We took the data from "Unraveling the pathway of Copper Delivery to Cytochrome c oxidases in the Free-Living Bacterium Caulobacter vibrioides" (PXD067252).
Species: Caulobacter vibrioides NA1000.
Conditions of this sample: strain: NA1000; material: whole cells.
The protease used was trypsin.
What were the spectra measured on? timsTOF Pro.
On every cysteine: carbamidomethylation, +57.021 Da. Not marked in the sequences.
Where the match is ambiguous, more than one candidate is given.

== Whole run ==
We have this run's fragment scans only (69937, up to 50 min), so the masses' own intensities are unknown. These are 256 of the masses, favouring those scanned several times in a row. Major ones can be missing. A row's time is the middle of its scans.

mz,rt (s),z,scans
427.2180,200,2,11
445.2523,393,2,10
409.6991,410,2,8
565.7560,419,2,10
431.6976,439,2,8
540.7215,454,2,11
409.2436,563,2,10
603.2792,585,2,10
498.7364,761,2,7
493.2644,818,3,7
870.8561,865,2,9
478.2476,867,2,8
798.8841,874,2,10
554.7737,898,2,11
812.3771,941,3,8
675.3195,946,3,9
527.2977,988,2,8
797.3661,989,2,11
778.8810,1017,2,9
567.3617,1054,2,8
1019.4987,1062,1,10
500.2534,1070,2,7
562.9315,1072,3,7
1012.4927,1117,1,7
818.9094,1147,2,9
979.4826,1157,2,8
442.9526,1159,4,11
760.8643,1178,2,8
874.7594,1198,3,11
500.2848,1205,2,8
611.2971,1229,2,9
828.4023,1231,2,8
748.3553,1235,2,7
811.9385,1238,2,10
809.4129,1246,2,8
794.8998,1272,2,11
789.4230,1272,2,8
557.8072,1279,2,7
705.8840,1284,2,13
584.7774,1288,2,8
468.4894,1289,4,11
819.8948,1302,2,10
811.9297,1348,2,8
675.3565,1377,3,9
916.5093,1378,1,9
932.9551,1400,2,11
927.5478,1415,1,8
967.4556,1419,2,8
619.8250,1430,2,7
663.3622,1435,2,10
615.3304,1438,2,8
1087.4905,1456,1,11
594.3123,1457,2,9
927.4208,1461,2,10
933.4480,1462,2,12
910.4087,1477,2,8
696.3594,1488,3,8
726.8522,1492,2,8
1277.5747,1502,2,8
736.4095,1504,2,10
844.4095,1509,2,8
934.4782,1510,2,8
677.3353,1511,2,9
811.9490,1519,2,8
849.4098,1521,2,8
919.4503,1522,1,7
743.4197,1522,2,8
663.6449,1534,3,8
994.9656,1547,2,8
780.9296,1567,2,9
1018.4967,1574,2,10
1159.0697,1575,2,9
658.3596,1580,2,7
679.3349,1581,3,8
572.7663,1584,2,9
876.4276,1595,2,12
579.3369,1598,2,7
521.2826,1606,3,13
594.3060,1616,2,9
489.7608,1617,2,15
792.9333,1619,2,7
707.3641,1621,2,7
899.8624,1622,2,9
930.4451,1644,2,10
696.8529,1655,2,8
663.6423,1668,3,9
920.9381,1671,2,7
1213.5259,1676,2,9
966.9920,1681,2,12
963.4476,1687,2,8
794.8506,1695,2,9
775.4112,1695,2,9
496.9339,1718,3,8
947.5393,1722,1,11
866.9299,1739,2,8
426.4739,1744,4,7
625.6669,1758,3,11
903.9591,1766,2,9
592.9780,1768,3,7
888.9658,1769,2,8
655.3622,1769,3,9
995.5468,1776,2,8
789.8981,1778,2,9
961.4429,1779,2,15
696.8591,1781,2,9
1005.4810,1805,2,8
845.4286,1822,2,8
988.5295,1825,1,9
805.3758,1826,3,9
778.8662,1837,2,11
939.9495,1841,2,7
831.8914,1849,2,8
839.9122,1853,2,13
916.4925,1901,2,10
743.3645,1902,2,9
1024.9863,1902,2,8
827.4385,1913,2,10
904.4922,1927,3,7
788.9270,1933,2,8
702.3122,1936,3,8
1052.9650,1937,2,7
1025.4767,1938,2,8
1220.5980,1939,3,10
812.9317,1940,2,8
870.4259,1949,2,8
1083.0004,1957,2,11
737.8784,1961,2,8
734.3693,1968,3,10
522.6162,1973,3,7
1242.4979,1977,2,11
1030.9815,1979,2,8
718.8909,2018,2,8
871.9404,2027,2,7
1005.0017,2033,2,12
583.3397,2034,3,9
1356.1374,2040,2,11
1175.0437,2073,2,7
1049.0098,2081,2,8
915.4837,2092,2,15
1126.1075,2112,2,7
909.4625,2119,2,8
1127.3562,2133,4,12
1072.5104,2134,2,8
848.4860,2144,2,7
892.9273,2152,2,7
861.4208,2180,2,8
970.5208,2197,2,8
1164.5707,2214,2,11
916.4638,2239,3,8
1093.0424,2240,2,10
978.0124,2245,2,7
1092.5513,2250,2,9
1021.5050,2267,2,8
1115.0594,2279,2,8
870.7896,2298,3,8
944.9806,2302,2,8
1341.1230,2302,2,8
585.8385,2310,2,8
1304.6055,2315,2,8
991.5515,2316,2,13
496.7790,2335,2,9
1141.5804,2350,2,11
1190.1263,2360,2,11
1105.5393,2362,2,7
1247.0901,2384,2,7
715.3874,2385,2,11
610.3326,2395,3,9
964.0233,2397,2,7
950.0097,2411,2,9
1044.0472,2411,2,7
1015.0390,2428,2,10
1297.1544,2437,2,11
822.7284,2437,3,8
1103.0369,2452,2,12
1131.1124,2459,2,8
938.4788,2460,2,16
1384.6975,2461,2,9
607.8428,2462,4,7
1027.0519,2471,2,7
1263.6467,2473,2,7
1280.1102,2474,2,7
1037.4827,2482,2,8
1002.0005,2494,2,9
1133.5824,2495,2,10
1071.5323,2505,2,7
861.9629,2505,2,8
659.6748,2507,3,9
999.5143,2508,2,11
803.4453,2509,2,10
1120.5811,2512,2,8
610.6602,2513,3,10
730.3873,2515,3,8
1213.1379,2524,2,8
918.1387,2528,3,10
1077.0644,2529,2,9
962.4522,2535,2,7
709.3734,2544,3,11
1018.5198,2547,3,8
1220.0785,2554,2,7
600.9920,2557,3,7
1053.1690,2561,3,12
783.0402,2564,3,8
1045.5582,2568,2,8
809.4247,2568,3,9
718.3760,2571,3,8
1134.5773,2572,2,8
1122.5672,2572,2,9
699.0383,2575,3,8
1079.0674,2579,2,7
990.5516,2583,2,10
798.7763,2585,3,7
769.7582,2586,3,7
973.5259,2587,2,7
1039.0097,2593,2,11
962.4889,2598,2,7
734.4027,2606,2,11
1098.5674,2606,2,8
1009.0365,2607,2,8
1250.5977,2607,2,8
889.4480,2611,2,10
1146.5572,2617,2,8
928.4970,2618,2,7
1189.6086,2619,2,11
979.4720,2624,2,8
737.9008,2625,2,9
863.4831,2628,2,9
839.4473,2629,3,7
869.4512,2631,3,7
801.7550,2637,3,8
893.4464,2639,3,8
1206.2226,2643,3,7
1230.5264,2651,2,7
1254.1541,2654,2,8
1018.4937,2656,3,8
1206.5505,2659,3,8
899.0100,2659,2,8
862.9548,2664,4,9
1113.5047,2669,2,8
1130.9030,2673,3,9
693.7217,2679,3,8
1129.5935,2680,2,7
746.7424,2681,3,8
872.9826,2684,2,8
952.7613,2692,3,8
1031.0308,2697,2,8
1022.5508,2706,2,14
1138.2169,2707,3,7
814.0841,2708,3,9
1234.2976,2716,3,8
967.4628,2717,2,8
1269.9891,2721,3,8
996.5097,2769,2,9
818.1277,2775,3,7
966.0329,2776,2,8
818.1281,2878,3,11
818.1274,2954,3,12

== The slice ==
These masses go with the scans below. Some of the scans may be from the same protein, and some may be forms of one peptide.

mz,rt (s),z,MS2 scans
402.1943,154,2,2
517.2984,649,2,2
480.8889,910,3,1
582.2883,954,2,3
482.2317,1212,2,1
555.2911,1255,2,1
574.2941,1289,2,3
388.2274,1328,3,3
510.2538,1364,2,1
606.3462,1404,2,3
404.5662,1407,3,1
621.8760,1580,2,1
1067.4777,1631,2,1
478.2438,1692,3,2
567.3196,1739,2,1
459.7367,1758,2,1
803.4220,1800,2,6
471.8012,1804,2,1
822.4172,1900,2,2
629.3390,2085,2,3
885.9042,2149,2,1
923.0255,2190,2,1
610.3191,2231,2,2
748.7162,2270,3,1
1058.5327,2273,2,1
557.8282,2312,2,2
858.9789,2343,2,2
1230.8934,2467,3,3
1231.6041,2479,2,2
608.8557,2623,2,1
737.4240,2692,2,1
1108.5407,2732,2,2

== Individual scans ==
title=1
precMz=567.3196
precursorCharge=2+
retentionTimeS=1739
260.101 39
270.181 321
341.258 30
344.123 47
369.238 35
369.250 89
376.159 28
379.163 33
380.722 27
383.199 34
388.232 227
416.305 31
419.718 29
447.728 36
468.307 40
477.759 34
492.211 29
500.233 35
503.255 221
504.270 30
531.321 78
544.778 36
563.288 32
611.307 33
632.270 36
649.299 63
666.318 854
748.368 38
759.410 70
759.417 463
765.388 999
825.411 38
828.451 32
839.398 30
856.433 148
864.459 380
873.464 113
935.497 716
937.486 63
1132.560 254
Peak assignments:
270.18 → b3
369.25 → b4
383.20 → y6 2+
388.23 → y3
492.21 → internal VYDN
503.26 → y4
649.30 → y5-NH3
666.32 → y5
748.37 → y6-NH3
765.39 → y6
864.46 → y7
935.50 → y8
Candidate peptides:
* VVAVVYDNVR (confident)

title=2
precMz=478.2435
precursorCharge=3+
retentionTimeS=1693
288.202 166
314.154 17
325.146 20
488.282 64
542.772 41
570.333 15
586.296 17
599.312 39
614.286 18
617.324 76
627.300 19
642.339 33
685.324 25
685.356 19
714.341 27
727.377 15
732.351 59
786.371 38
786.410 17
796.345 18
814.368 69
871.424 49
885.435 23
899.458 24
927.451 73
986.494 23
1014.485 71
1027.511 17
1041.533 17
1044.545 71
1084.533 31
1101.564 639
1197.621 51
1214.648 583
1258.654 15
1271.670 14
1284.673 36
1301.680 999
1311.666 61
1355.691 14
Peak assignments:
288.20 → y2
314.15 → b3-H2O
488.28 → y4
542.77 → y10-NH3 2+
599.31 → y5-H2O
617.32 → y5
642.34 → y12-H2O 2+
714.34 → y6-H2O
732.35 → y6
871.42 → y7-NH3
1027.51 → y9-NH3
1044.55 → y9
1084.53 → y10-NH3
1101.56 → y10
1197.62 → y11-NH3
1214.65 → y11
1301.68 → y12
Candidate peptides:
* MSLGGVRDEAEIR (confident)

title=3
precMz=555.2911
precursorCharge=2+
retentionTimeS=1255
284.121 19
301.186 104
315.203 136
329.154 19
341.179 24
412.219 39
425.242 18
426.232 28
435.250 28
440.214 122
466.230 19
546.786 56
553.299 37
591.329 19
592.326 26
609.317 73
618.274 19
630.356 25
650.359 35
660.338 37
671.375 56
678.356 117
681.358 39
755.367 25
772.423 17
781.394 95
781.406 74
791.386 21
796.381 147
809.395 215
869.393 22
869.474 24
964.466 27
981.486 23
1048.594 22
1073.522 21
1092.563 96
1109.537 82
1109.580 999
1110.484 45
Peak assignments:
301.19 → y3
546.79 → parent-NH3 2+
591.33 → b5
650.36 → a6
660.34 → b6-H2O
678.36 → b6
781.41 → a7
791.39 → b7-H2O
809.40 → b7
1109.58 → parent
Candidate peptides:
* RTYIGSMPGK (probable)

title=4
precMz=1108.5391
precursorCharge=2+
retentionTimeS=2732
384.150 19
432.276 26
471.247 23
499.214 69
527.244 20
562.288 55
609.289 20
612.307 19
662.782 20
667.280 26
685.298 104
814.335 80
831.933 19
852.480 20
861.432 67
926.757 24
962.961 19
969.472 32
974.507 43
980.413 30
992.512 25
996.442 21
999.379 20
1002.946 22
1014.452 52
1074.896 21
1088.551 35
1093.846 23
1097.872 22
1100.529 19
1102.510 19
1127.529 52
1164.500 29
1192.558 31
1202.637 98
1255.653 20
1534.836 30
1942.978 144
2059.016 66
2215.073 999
Peak assignments:
499.21 → b5
562.29 → y6
667.28 → b6-H2O
685.30 → b6
814.34 → b7
861.43 → y9
974.51 → y10
996.44 → b9-H2O
1014.45 → b9
1127.53 → b10
1202.64 → y12
1942.98 → y18
Candidate peptides:
* SADPQWETVIDLDALSAAEGK (probable)

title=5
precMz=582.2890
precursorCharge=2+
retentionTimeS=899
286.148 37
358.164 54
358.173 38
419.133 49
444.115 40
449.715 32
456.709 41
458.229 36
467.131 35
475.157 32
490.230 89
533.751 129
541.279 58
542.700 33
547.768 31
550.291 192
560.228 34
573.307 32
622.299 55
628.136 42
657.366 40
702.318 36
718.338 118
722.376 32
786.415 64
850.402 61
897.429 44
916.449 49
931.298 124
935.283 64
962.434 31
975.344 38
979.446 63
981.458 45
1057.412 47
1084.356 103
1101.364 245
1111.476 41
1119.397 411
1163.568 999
Peak assignments:
458.23 → y4-NH3
490.23 → y8 2+
550.29 → parent-CH4SO 2+
622.30 → y5
657.37 → y6-CH4SO
786.42 → y7-CH4SO
850.40 → y7
962.43 → y8-NH3
979.45 → y8
1163.57 → parent
Candidate peptides:
* ALEEVM[Oxidation]RGDK (probable)

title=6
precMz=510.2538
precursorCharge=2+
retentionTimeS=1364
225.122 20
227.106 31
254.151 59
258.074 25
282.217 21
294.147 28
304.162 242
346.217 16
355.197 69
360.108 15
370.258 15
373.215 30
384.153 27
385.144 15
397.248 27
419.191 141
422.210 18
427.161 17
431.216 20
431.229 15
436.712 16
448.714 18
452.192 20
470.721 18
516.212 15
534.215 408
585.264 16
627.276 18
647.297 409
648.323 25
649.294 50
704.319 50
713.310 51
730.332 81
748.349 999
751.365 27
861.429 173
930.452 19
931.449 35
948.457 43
Peak assignments:
254.15 → b3-H2O
304.16 → y2
355.20 → b4-H2O
373.22 → b4
419.19 → y3
422.21 → y7-H2O 2+
431.22 → y7 2+
516.21 → y4-H2O
534.22 → y4
647.30 → y5
730.33 → y6-H2O
748.35 → y6
861.43 → y7
930.45 → y8-H2O
931.45 → y8-NH3
948.46 → y8
Candidate peptides:
* ASITIDDER (confident)

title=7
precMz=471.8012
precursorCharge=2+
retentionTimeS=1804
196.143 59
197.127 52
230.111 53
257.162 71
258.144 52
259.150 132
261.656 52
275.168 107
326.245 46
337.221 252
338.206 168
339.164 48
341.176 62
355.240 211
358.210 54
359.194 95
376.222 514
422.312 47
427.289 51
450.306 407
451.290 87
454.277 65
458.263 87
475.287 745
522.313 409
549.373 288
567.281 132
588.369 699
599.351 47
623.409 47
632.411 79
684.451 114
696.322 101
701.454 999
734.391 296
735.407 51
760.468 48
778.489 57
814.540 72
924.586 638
Peak assignments:
230.11 → internal TQ
257.16 → y2-H2O
258.14 → y2-NH3
275.17 → y2
326.25 → internal LLV
337.22 → b3-H2O
338.21 → b3-NH3
355.24 → b3
358.21 → y3-H2O
359.19 → y3-NH3
376.22 → y3
427.29 → internal LLVT
450.31 → b4-H2O
451.29 → b4-NH3
458.26 → y4-NH3
475.29 → y4
549.37 → b5-H2O
588.37 → y5
701.45 → y6
778.49 → b7-H2O
814.54 → y7
Candidate peptides:
* QILLVTQK (confident)

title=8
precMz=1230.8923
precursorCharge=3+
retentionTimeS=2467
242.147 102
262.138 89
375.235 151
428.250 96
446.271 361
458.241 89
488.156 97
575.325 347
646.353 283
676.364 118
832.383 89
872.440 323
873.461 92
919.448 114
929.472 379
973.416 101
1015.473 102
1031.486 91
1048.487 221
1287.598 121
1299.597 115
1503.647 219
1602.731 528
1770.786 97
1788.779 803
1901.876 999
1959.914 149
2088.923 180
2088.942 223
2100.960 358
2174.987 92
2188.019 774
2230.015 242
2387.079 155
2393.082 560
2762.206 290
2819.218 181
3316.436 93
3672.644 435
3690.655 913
Peak assignments:
242.15 → b3
375.24 → y3
428.25 → b5
446.27 → y4
575.33 → b6
646.35 → y6
676.36 → b7
872.44 → y8
919.45 → b9
929.47 → y9
1015.47 → y20 2+
1031.49 → b10-NH3
1048.49 → b10
1287.60 → y13
1503.65 → y15
1602.73 → y16
1770.79 → y18-H2O
1788.78 → y18
1901.88 → y19
1959.91 → b18
2088.94 → b19
2100.96 → y21
2188.02 → b20
2230.02 → y22
2387.08 → b22-NH3
2393.08 → y23
2762.21 → b26
2819.22 → b27
3316.44 → b32
3690.66 → parent
Candidate peptides:
* AAVVSFTDQESYYEAQIGEVSEDDGAGPEAEALSR (confident)

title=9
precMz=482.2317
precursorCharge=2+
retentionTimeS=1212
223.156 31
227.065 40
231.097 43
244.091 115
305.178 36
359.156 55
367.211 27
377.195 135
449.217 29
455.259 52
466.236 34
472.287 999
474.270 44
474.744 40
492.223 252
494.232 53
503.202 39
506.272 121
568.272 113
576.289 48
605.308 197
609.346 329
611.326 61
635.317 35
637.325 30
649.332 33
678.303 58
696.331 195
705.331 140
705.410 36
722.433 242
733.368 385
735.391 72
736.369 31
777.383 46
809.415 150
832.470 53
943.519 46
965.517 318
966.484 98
Peak assignments:
231.10 → b2
359.16 → b3
377.20 → y3
492.22 → y4
605.31 → y5
733.37 → y6
Candidate peptides:
* TEQIDAMR (confident)

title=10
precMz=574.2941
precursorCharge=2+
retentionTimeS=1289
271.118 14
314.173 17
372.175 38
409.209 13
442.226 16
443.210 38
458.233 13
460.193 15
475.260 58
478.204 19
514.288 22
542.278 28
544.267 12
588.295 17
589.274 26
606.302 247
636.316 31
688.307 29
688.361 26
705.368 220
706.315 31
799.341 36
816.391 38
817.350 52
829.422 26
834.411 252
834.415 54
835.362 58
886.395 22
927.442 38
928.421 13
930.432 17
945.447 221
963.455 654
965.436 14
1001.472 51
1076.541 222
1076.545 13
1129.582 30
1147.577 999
Compared with scan 5, this peptide measures about 15.99 Da lighter. Moved by the same mass: that scan's y5 to 606.30, y7 to 834.42, y8 to 963.46.
Peak assignments:
314.17 → b3
372.18 → internal LEE
443.21 → b4
458.23 → y4-NH3
475.26 → y4
514.29 → a5
542.28 → b5
588.30 → y5-H2O
589.27 → y5-NH3
606.30 → y5
705.37 → y6
816.39 → y7-H2O
829.42 → b7
834.42 → y7
945.45 → y8-H2O
963.46 → y8
1001.47 → b9
1076.54 → y9
1147.58 → parent
Candidate peptides:
* ALEEVMRGDK (confident)

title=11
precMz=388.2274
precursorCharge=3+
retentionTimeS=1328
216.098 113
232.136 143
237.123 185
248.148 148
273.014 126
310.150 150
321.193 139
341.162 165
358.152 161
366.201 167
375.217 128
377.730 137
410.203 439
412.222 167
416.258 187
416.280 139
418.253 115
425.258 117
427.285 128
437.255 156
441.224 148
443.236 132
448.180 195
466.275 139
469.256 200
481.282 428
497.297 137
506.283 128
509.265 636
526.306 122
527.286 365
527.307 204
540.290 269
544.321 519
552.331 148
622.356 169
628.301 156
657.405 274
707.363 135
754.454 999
Peak assignments:
310.15 → internal ATH
377.73 → y7 2+
416.26 → y4
466.28 → b9 2+
527.29 → y5-NH3
544.32 → y5
657.41 → y6
754.45 → y7
Candidate peptides:
* VATHPIQALGR (confident)

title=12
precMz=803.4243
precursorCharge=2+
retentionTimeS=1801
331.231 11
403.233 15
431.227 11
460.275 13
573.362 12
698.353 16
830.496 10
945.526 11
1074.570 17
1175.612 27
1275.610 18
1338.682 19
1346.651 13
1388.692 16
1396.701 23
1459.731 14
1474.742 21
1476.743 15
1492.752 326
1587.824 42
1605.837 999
Peak assignments:
331.23 → y3
403.23 → a4
431.23 → b4
460.28 → y4
573.36 → y5
698.35 → y12 2+
830.50 → y7
945.53 → y8
1074.57 → y9
1175.61 → y10
1275.61 → b11
1338.68 → y11
1388.69 → b12
1459.73 → b13
1474.74 → y13-H2O
1492.75 → y13
1605.84 → parent
Candidate peptides:
* IPGYTEDEKLEIAK (confident)

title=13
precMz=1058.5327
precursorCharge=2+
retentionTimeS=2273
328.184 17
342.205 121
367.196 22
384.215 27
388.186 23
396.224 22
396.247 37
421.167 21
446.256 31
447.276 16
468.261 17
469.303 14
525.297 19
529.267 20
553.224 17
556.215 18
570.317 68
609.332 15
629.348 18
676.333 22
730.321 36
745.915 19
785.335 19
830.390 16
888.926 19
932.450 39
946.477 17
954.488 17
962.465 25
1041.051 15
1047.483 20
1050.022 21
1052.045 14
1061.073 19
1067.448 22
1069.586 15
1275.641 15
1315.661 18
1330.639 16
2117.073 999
Peak assignments:
342.21 → b3
446.26 → y4
570.32 → b5
609.33 → y5
932.45 → y8
1047.48 → y9
1050.02 → parent-NH3 2+
1069.59 → b10
Candidate peptides:
* IDLVESEGILDADHYGLEK (probable)

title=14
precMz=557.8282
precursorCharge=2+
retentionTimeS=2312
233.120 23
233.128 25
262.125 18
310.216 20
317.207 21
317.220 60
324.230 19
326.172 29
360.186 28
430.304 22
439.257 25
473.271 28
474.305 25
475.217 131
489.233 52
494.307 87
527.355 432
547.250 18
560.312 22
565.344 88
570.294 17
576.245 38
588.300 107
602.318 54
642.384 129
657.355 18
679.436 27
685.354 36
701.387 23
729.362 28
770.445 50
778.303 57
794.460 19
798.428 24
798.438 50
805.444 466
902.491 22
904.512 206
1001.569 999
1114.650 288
Peak assignments:
310.22 → b3
317.22 → y3
324.23 → internal PLI
326.17 → internal DPL
430.30 → y4
439.26 → internal DPLI
473.27 → b4
475.22 → internal PVYD
489.23 → internal YDPL
527.36 → y5
570.29 → b5-H2O
588.30 → b5
642.38 → y6
657.36 → a6
685.35 → b6
770.45 → a7
798.44 → b7
805.44 → y7
904.51 → y8
1001.57 → y9
1114.65 → parent
Candidate peptides:
* LPVYDPLIGK (confident)

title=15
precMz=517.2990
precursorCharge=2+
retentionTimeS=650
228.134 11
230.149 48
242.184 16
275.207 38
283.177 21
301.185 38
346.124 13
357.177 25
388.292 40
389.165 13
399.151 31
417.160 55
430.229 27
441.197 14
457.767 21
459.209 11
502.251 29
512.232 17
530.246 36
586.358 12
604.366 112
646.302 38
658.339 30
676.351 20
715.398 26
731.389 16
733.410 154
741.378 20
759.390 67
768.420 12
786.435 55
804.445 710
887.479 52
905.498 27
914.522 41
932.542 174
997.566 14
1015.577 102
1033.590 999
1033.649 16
Peak assignments:
230.15 → b2
242.18 → internal LK
275.21 → y2
283.18 → b3-H2O
301.19 → b3
346.12 → internal ESE
388.29 → y3
417.16 → internal AESE
430.23 → b4
457.77 → y8-H2O 2+
459.21 → internal ESEL
586.36 → y5-H2O
604.37 → y5
646.30 → b6
715.40 → y6-H2O
731.39 → a7
733.41 → y6
741.38 → b7-H2O
759.39 → b7
786.44 → y7-H2O
804.45 → y7
887.48 → b8
914.52 → y8-H2O
932.54 → y8
1033.59 → parent
Candidate peptides:
* TKAESELKK (confident)

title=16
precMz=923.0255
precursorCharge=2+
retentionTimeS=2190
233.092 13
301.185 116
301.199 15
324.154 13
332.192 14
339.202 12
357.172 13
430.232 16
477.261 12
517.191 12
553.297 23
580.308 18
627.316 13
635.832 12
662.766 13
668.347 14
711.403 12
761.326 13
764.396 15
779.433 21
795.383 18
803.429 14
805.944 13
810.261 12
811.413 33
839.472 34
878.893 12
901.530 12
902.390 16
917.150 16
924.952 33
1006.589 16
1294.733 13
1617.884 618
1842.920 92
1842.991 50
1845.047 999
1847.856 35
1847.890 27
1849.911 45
Peak assignments:
301.19 → y3
324.15 → internal PPE
339.20 → internal IPQ
430.23 → y4
839.47 → y8
1006.59 → b10
1294.73 → y13
1617.88 → y16
1845.05 → parent
Candidate peptides:
* KVPPEALASIPQIAEPGK (probable)

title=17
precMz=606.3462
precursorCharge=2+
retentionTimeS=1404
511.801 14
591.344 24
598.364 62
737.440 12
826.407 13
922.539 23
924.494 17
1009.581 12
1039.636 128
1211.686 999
Peak assignments:
511.80 → y9-NH3 2+
598.36 → y5
737.44 → y6-NH3
924.49 → b9
1039.64 → y9
1211.69 → parent
Candidate peptides:
* GDVSVRPNVIR (probable)

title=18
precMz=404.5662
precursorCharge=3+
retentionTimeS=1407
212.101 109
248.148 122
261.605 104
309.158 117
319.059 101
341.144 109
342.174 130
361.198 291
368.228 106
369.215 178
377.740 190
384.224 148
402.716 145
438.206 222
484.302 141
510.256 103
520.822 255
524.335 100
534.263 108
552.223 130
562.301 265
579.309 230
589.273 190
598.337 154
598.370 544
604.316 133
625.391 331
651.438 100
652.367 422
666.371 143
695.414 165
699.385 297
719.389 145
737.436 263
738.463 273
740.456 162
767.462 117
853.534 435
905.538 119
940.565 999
Peak assignments:
341.14 → b4-H2O
377.74 → y6 2+
598.37 → y5
737.44 → y6-NH3
853.53 → y7
940.57 → y8
Candidate peptides:
* GDVSVRPNVIR (probable)

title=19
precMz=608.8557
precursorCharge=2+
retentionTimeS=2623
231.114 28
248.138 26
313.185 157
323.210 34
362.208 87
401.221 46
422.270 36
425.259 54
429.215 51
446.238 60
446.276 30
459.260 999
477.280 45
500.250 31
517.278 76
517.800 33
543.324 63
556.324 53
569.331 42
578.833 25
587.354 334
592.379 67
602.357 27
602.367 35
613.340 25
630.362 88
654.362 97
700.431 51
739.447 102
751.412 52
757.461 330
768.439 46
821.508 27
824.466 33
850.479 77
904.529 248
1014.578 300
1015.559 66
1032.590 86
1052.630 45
Peak assignments:
313.19 → b3
323.21 → internal KPP
362.21 → y3
446.24 → internal LQFG
446.28 → internal FGIK
459.26 → y4
500.25 → b5-NH3
517.28 → b5
517.80 → b10-NH3 2+
587.35 → y5
602.37 → a6
613.34 → b6-NH3
630.36 → b6
700.43 → y6
757.46 → y7
904.53 → y8
1015.56 → y9-NH3
1032.59 → y9
Candidate peptides:
* ALQFGIKPPVF (confident)

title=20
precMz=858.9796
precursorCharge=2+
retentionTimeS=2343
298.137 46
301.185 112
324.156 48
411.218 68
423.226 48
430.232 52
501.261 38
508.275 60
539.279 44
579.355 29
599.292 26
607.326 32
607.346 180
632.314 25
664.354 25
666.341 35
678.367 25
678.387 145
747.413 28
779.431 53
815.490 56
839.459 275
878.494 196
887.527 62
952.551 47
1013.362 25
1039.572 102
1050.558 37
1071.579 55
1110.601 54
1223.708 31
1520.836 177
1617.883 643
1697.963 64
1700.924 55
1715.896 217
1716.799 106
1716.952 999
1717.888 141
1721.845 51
Against scan 16, this peptide measures about 128.09 Da lighter. Recurring here: that scan's y3, y4, y8 and y16. Shifted by that mass: that scan's b10 to 878.49 (b9 here).
Peak assignments:
301.19 → y3
324.16 → internal PPE
423.23 → b4
430.23 → y4
501.26 → y5
508.28 → internal PPEAL
539.28 → internal PQIAE
607.35 → b6
678.39 → b7
747.41 → b8-H2O
839.46 → y8
878.49 → b9
952.55 → y9
1039.57 → y10
1110.60 → y11
1223.71 → y12
1520.84 → y15
1617.88 → y16
1716.95 → parent
Candidate peptides:
* VPPEALASIPQIAEPGK (confident)

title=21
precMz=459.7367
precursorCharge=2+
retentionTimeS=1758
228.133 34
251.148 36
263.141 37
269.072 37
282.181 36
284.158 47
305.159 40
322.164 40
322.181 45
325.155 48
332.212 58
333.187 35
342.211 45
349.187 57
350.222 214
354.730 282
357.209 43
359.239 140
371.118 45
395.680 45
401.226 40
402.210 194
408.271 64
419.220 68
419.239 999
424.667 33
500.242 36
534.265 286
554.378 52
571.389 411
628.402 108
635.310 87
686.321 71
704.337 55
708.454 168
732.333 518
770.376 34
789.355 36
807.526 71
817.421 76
Peak assignments:
284.16 → b3
305.16 → y2-NH3
322.18 → y2
401.23 → y3-H2O
402.21 → y3-NH3
419.24 → y3
500.24 → b5
534.27 → y4
635.31 → y5
686.32 → y6-H2O
704.34 → y6
817.42 → y7
Candidate peptides:
* TLS[Dehydrated]TDPFR (probable)

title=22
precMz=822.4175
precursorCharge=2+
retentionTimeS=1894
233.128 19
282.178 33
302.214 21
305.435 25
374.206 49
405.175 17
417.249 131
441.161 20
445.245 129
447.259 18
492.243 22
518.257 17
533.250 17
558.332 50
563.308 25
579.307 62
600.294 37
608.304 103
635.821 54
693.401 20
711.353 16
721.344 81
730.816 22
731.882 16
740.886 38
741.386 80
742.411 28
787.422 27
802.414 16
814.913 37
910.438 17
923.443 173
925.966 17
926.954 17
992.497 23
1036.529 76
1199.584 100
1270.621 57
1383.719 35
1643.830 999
Peak assignments:
233.13 → a2
374.21 → b3
405.18 → y3
417.25 → a4
445.25 → b4
558.33 → internal PLAYI
600.29 → y10 2+
608.30 → b5
635.82 → y11 2+
721.34 → y6
731.88 → y13-H2O 2+
740.89 → y13 2+
923.44 → y8
992.50 → b9-H2O
1036.53 → y9
1199.58 → y10
1270.62 → y11
1383.72 → y12
1643.83 → parent
Candidate peptides:
* YPLAYITTSTKDDR (confident)

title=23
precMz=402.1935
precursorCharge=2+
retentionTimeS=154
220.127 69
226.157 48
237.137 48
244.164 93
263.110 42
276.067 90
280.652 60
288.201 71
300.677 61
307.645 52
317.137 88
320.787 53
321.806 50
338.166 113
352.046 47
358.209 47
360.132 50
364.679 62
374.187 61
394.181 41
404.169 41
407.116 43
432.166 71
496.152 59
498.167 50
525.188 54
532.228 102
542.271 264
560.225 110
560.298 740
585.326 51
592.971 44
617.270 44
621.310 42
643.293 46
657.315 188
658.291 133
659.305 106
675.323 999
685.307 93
Peak assignments:
226.16 → y2-H2O
244.16 → y2
276.07 → internal DC
280.65 → y4 2+
317.14 → internal CR
338.17 → y5 2+
364.68 → y6-H2O 2+
432.17 → internal DCR
532.23 → a5
560.23 → b5
560.30 → y4
657.32 → y5-H2O
675.32 → y5
Candidate peptides:
* GADCRPK (likely)

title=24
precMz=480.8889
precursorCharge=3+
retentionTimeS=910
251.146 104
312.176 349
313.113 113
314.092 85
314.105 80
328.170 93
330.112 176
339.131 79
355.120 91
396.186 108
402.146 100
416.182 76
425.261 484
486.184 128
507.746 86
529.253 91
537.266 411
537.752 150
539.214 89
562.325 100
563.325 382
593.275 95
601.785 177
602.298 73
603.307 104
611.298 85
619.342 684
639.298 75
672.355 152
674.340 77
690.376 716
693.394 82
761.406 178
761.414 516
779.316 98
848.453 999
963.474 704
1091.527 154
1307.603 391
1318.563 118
Peak assignments:
672.36 → y6-H2O
690.38 → y6
761.41 → y7
848.45 → y8
Candidate peptides:
* NM[Oxidation]SPM[Oxidation]SAESTVVR (probable)
Likely co-fragmented peptide: MSEQDSAAGHLHR (3+, m/z 480.22): y2 312.18, y3 425.26, y5 619.34, y9 963.47, y10 1091.53, y12 1307.60

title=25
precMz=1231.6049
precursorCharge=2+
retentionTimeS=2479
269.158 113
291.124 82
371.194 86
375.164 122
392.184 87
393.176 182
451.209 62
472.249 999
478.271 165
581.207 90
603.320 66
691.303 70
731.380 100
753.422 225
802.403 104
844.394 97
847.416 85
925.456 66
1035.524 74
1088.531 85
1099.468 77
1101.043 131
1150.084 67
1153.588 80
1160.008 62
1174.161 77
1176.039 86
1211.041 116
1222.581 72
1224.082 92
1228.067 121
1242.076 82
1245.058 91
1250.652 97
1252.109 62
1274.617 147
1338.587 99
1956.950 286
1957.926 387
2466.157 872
Peak assignments:
375.16 → b3-H2O
393.18 → b3
472.25 → y4
603.32 → b5
731.38 → b7
753.42 → y7
802.40 → b8
925.46 → y9
1035.52 → y20 2+
1088.53 → y10
1150.08 → y22 2+
1222.58 → parent-H2O 2+
1274.62 → y12
1956.95 → y19
Candidate peptides:
* YTQLPAGASWIGEYGDPAIPAER (confident)

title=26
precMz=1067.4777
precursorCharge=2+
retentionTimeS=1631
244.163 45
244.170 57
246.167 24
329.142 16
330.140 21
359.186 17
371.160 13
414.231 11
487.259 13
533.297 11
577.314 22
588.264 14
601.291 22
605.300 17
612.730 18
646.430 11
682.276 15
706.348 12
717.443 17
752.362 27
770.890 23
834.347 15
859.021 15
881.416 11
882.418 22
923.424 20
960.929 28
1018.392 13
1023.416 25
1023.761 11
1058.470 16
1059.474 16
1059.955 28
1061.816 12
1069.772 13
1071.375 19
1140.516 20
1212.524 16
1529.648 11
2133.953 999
Peak assignments:
244.16 → y2
329.14 → b3
359.19 → y3
487.26 → y5
588.26 → b5-NH3
601.29 → y6
605.30 → b5
752.36 → b6
881.42 → b7
923.42 → y10
1058.47 → parent-H2O 2+
1529.65 → y15
Candidate peptides:
* VDNLYFENTDGGHANGADPK (probable)

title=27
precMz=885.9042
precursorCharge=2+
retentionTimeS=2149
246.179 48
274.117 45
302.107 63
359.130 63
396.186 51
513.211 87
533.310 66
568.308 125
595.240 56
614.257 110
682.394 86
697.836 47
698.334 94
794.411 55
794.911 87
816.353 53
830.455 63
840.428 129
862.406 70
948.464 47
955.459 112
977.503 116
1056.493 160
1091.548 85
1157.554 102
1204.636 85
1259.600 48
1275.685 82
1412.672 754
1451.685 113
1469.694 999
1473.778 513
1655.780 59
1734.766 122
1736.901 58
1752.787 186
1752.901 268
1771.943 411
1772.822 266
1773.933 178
Peak assignments:
246.18 → y2
274.12 → a2
359.13 → b3
513.21 → b5
533.31 → y5
614.26 → b6
697.84 → y14-H2O 2+
698.33 → y14-NH3 2+
816.35 → b8
840.43 → y8
955.46 → y9
1056.49 → y10
1157.55 → y11
1412.67 → y14
1451.69 → y15-H2O
1469.69 → y15
1655.78 → y16
Candidate peptides:
* DWGPGTTTDSGYGMVVK (confident)

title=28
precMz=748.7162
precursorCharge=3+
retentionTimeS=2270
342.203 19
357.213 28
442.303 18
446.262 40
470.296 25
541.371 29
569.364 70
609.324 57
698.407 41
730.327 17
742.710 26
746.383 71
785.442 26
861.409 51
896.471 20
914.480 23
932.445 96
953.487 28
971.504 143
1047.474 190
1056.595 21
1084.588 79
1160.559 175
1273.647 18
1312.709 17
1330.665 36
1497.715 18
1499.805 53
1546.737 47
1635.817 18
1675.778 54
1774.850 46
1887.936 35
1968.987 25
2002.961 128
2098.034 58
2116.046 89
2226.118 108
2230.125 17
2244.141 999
Against scan 13, the neutral mass is about 128.08 Da heavier. Recurring here: scan 13's y4, y5, y8 and y9. Moved by the same mass: scan 13's b5 to 698.41 (b6 here).
Peak assignments:
342.20 → internal IDL
357.21 → b3
442.30 → a4
446.26 → y4
470.30 → b4
541.37 → a5
569.36 → b5
609.32 → y5
698.41 → b6
742.71 → parent-H2O 3+
746.38 → y6
785.44 → b7
861.41 → y7
896.47 → b8-H2O
914.48 → b8
932.45 → y8
953.49 → b9-H2O
971.50 → b9
1047.47 → y9
1056.60 → a10
1084.59 → b10
1160.56 → y10
1273.65 → y11
1312.71 → b12
1330.67 → y12
1546.74 → y14
1635.82 → b15
1675.78 → y15
1774.85 → y16
1887.94 → y17
1968.99 → b18
2002.96 → y18
2098.03 → b19
2116.05 → y19
2244.14 → parent
Candidate peptides:
* KIDLVESEGILDADHYGLEK (confident)

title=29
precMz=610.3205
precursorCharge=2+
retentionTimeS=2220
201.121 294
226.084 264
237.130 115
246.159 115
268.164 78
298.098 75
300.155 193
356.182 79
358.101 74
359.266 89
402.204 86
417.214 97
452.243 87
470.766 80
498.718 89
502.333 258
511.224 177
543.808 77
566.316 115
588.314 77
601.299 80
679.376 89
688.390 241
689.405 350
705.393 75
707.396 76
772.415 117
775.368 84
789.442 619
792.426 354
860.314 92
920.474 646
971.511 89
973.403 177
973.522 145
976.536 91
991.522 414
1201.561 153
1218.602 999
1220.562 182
Peak assignments:
201.12 → a2
300.16 → b3
417.21 → internal IAMT
452.24 → y8-NH3 2+
502.33 → y4
543.81 → y10-H2O 2+
688.39 → y6
772.42 → y7-NH3
789.44 → y7
920.47 → y8
973.52 → y9-H2O
991.52 → y9
Candidate peptides:
* DIAMTGEITLR (confident)

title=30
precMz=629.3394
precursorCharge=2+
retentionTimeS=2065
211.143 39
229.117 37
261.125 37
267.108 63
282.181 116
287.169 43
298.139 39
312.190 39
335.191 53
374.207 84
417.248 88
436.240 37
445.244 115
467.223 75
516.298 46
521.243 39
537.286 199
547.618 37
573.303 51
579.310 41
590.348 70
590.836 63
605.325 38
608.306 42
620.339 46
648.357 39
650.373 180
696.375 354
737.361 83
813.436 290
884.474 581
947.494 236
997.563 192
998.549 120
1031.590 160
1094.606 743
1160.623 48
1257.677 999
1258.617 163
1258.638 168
Against scan 22, this peptide measures about 386.16 Da lighter. Shared peaks include that scan's b3, b4 and b5. Moved by the same mass: scan 22's y6 to 335.19 (y3 here), y8 to 537.29 (y5 here), y9 to 650.37 (y6 here), y10 to 813.44 (y7 here), y11 to 884.47 (y8 here).
Peak assignments:
211.14 → internal PL
261.13 → b2
282.18 → internal PLA
335.19 → y3
374.21 → b3
417.25 → a4
436.24 → y4
445.24 → b4
537.29 → y5
608.31 → b5
620.34 → parent-H2O 2+
650.37 → y6
813.44 → y7
884.47 → y8
997.56 → y9
1094.61 → y10
1257.68 → parent
Candidate peptides:
* YPLAYITTSTK (confident)

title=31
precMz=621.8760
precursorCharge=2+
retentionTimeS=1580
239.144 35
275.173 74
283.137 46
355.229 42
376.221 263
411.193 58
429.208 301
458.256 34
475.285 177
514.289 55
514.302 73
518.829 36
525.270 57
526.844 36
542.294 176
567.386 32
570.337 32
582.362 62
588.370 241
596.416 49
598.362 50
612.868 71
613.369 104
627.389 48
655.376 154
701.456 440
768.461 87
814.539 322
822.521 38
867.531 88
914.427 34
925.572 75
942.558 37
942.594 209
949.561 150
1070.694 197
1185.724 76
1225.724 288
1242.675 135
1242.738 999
Compared with scan 7, this peptide measures about 300.15 Da heavier. The peaks in common include that scan's y2, y3, y4, y5, y6 and y7. Shifted by that mass: that scan's b3 to 655.38 (b6 here).
Peak assignments:
275.17 → y2
283.14 → b3-H2O
376.22 → y3
411.19 → b4-H2O
429.21 → b4
458.26 → y4-NH3
475.29 → y4
514.30 → a5
525.27 → b5-NH3
526.84 → y9-H2O 2+
542.29 → b5
588.37 → y5
612.87 → parent-H2O 2+
613.37 → parent-H2O 2+ isotope
655.38 → b6
701.46 → y6
768.46 → b7
814.54 → y7
867.53 → b8
925.57 → y8-NH3
942.59 → y8
1070.69 → y9
1185.72 → y10
1242.74 → parent
Candidate peptides:
* GDKQILLVTQK (confident)

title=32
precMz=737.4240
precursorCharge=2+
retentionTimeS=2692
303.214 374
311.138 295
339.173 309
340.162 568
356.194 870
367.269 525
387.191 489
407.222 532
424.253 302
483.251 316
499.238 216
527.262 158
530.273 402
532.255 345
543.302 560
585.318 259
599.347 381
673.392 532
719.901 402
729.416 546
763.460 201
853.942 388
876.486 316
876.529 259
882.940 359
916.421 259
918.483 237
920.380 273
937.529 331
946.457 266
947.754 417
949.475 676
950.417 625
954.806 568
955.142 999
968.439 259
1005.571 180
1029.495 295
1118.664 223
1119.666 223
Peak assignments:
303.21 → y2
339.17 → b3-NH3
356.19 → b3
599.35 → y5-NH3
673.39 → y11 2+
763.46 → y6
876.53 → y7
1005.57 → y8
1118.66 → y9
1119.67 → y9 isotope
Candidate peptides:
* QNLLEIFDVVKR (confident)

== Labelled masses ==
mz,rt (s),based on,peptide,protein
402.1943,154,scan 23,GADCRPK (uncertain),"Prolyl endopeptidase family (A0A0H3CCK4), if the peptide is right"
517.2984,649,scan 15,TKAESELKK,lon
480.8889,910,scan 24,NM[Oxidation]SPM[Oxidation]SAESTVVR,lon
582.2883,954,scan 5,ALEEVM[Oxidation]RGDK,lon
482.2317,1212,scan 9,TEQIDAMR,Organic solvent resistance transport system permease (A0A0H3CEF2)
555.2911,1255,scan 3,RTYIGSMPGK,lon
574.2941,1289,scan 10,ALEEVMRGDK,lon
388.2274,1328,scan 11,VATHPIQALGR,Organic solvent resistance transport system permease (A0A0H3CEF2)
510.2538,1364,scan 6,ASITIDDER,lon
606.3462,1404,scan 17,GDVSVRPNVIR,Prolyl endopeptidase family (A0A0H3CCK4)
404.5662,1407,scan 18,GDVSVRPNVIR,Prolyl endopeptidase family (A0A0H3CCK4)
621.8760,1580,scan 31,GDKQILLVTQK,lon
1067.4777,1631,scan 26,VDNLYFENTDGGHANGADPK,Prolyl endopeptidase family (A0A0H3CCK4)
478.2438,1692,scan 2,MSLGGVRDEAEIR,lon
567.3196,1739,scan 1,VVAVVYDNVR,Prolyl endopeptidase family (A0A0H3CCK4)
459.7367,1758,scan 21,TLS[Dehydrated]TDPFR,Organic solvent resistance transport system permease (A0A0H3CEF2)
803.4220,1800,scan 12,IPGYTEDEKLEIAK,lon
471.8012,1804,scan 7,QILLVTQK,lon
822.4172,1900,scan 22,YPLAYITTSTKDDR,Prolyl endopeptidase family (A0A0H3CCK4)
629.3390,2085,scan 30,YPLAYITTSTK,Prolyl endopeptidase family (A0A0H3CCK4)
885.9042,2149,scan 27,DWGPGTTTDSGYGMVVK,Prolyl endopeptidase family (A0A0H3CCK4)
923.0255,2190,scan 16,KVPPEALASIPQIAEPGK,lon
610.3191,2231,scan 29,DIAMTGEITLR,lon
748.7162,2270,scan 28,KIDLVESEGILDADHYGLEK,lon
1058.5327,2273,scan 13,IDLVESEGILDADHYGLEK,lon
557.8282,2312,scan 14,LPVYDPLIGK,Prolyl endopeptidase family (A0A0H3CCK4)
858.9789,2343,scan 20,VPPEALASIPQIAEPGK,lon
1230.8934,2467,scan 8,AAVVSFTDQESYYEAQIGEVSEDDGAGPEAEALSR,lon
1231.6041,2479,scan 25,YTQLPAGASWIGEYGDPAIPAER,Prolyl endopeptidase family (A0A0H3CCK4)
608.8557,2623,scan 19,ALQFGIKPPVF,lon
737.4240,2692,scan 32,QNLLEIFDVVKR,lon
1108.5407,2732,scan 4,SADPQWETVIDLDALSAAEGK,Prolyl endopeptidase family (A0A0H3CCK4)

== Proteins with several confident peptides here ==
- Scans 1, 4, 14, 17, 18, 22, 25, 26, 27 and 30: 9 peptides of Prolyl endopeptidase family (CCNA_03801, A0A0H3CCK4). These scans cover residues 157-177, 248-264, 284-294, 406-415, 538-547, 643-665, 683-696 and 714-733 of its 753 residues. Scan 23 may belong here too.
- Scans 2, 3, 5, 6, 7, 8, 10, 12, 13, 15, 16, 19, 20, 24, 28, 29, 31 and 32: 17 peptides of Lon protease (lon, B8GX12). These scans cover residues 35-52, 94-128, 143-160, 177-188, 265-273, 276-288, 306-325, 376-388, 392-401, 486-499, 561-569, 644-654 and 695-705 of its 799 residues.
- Scans 9, 11 and 21: 3 peptides of Organic solvent resistance transport system permease (CCNA_03809, A0A0H3CEF2). These scans cover residues 10-20 and 135-150 of its 269 residues.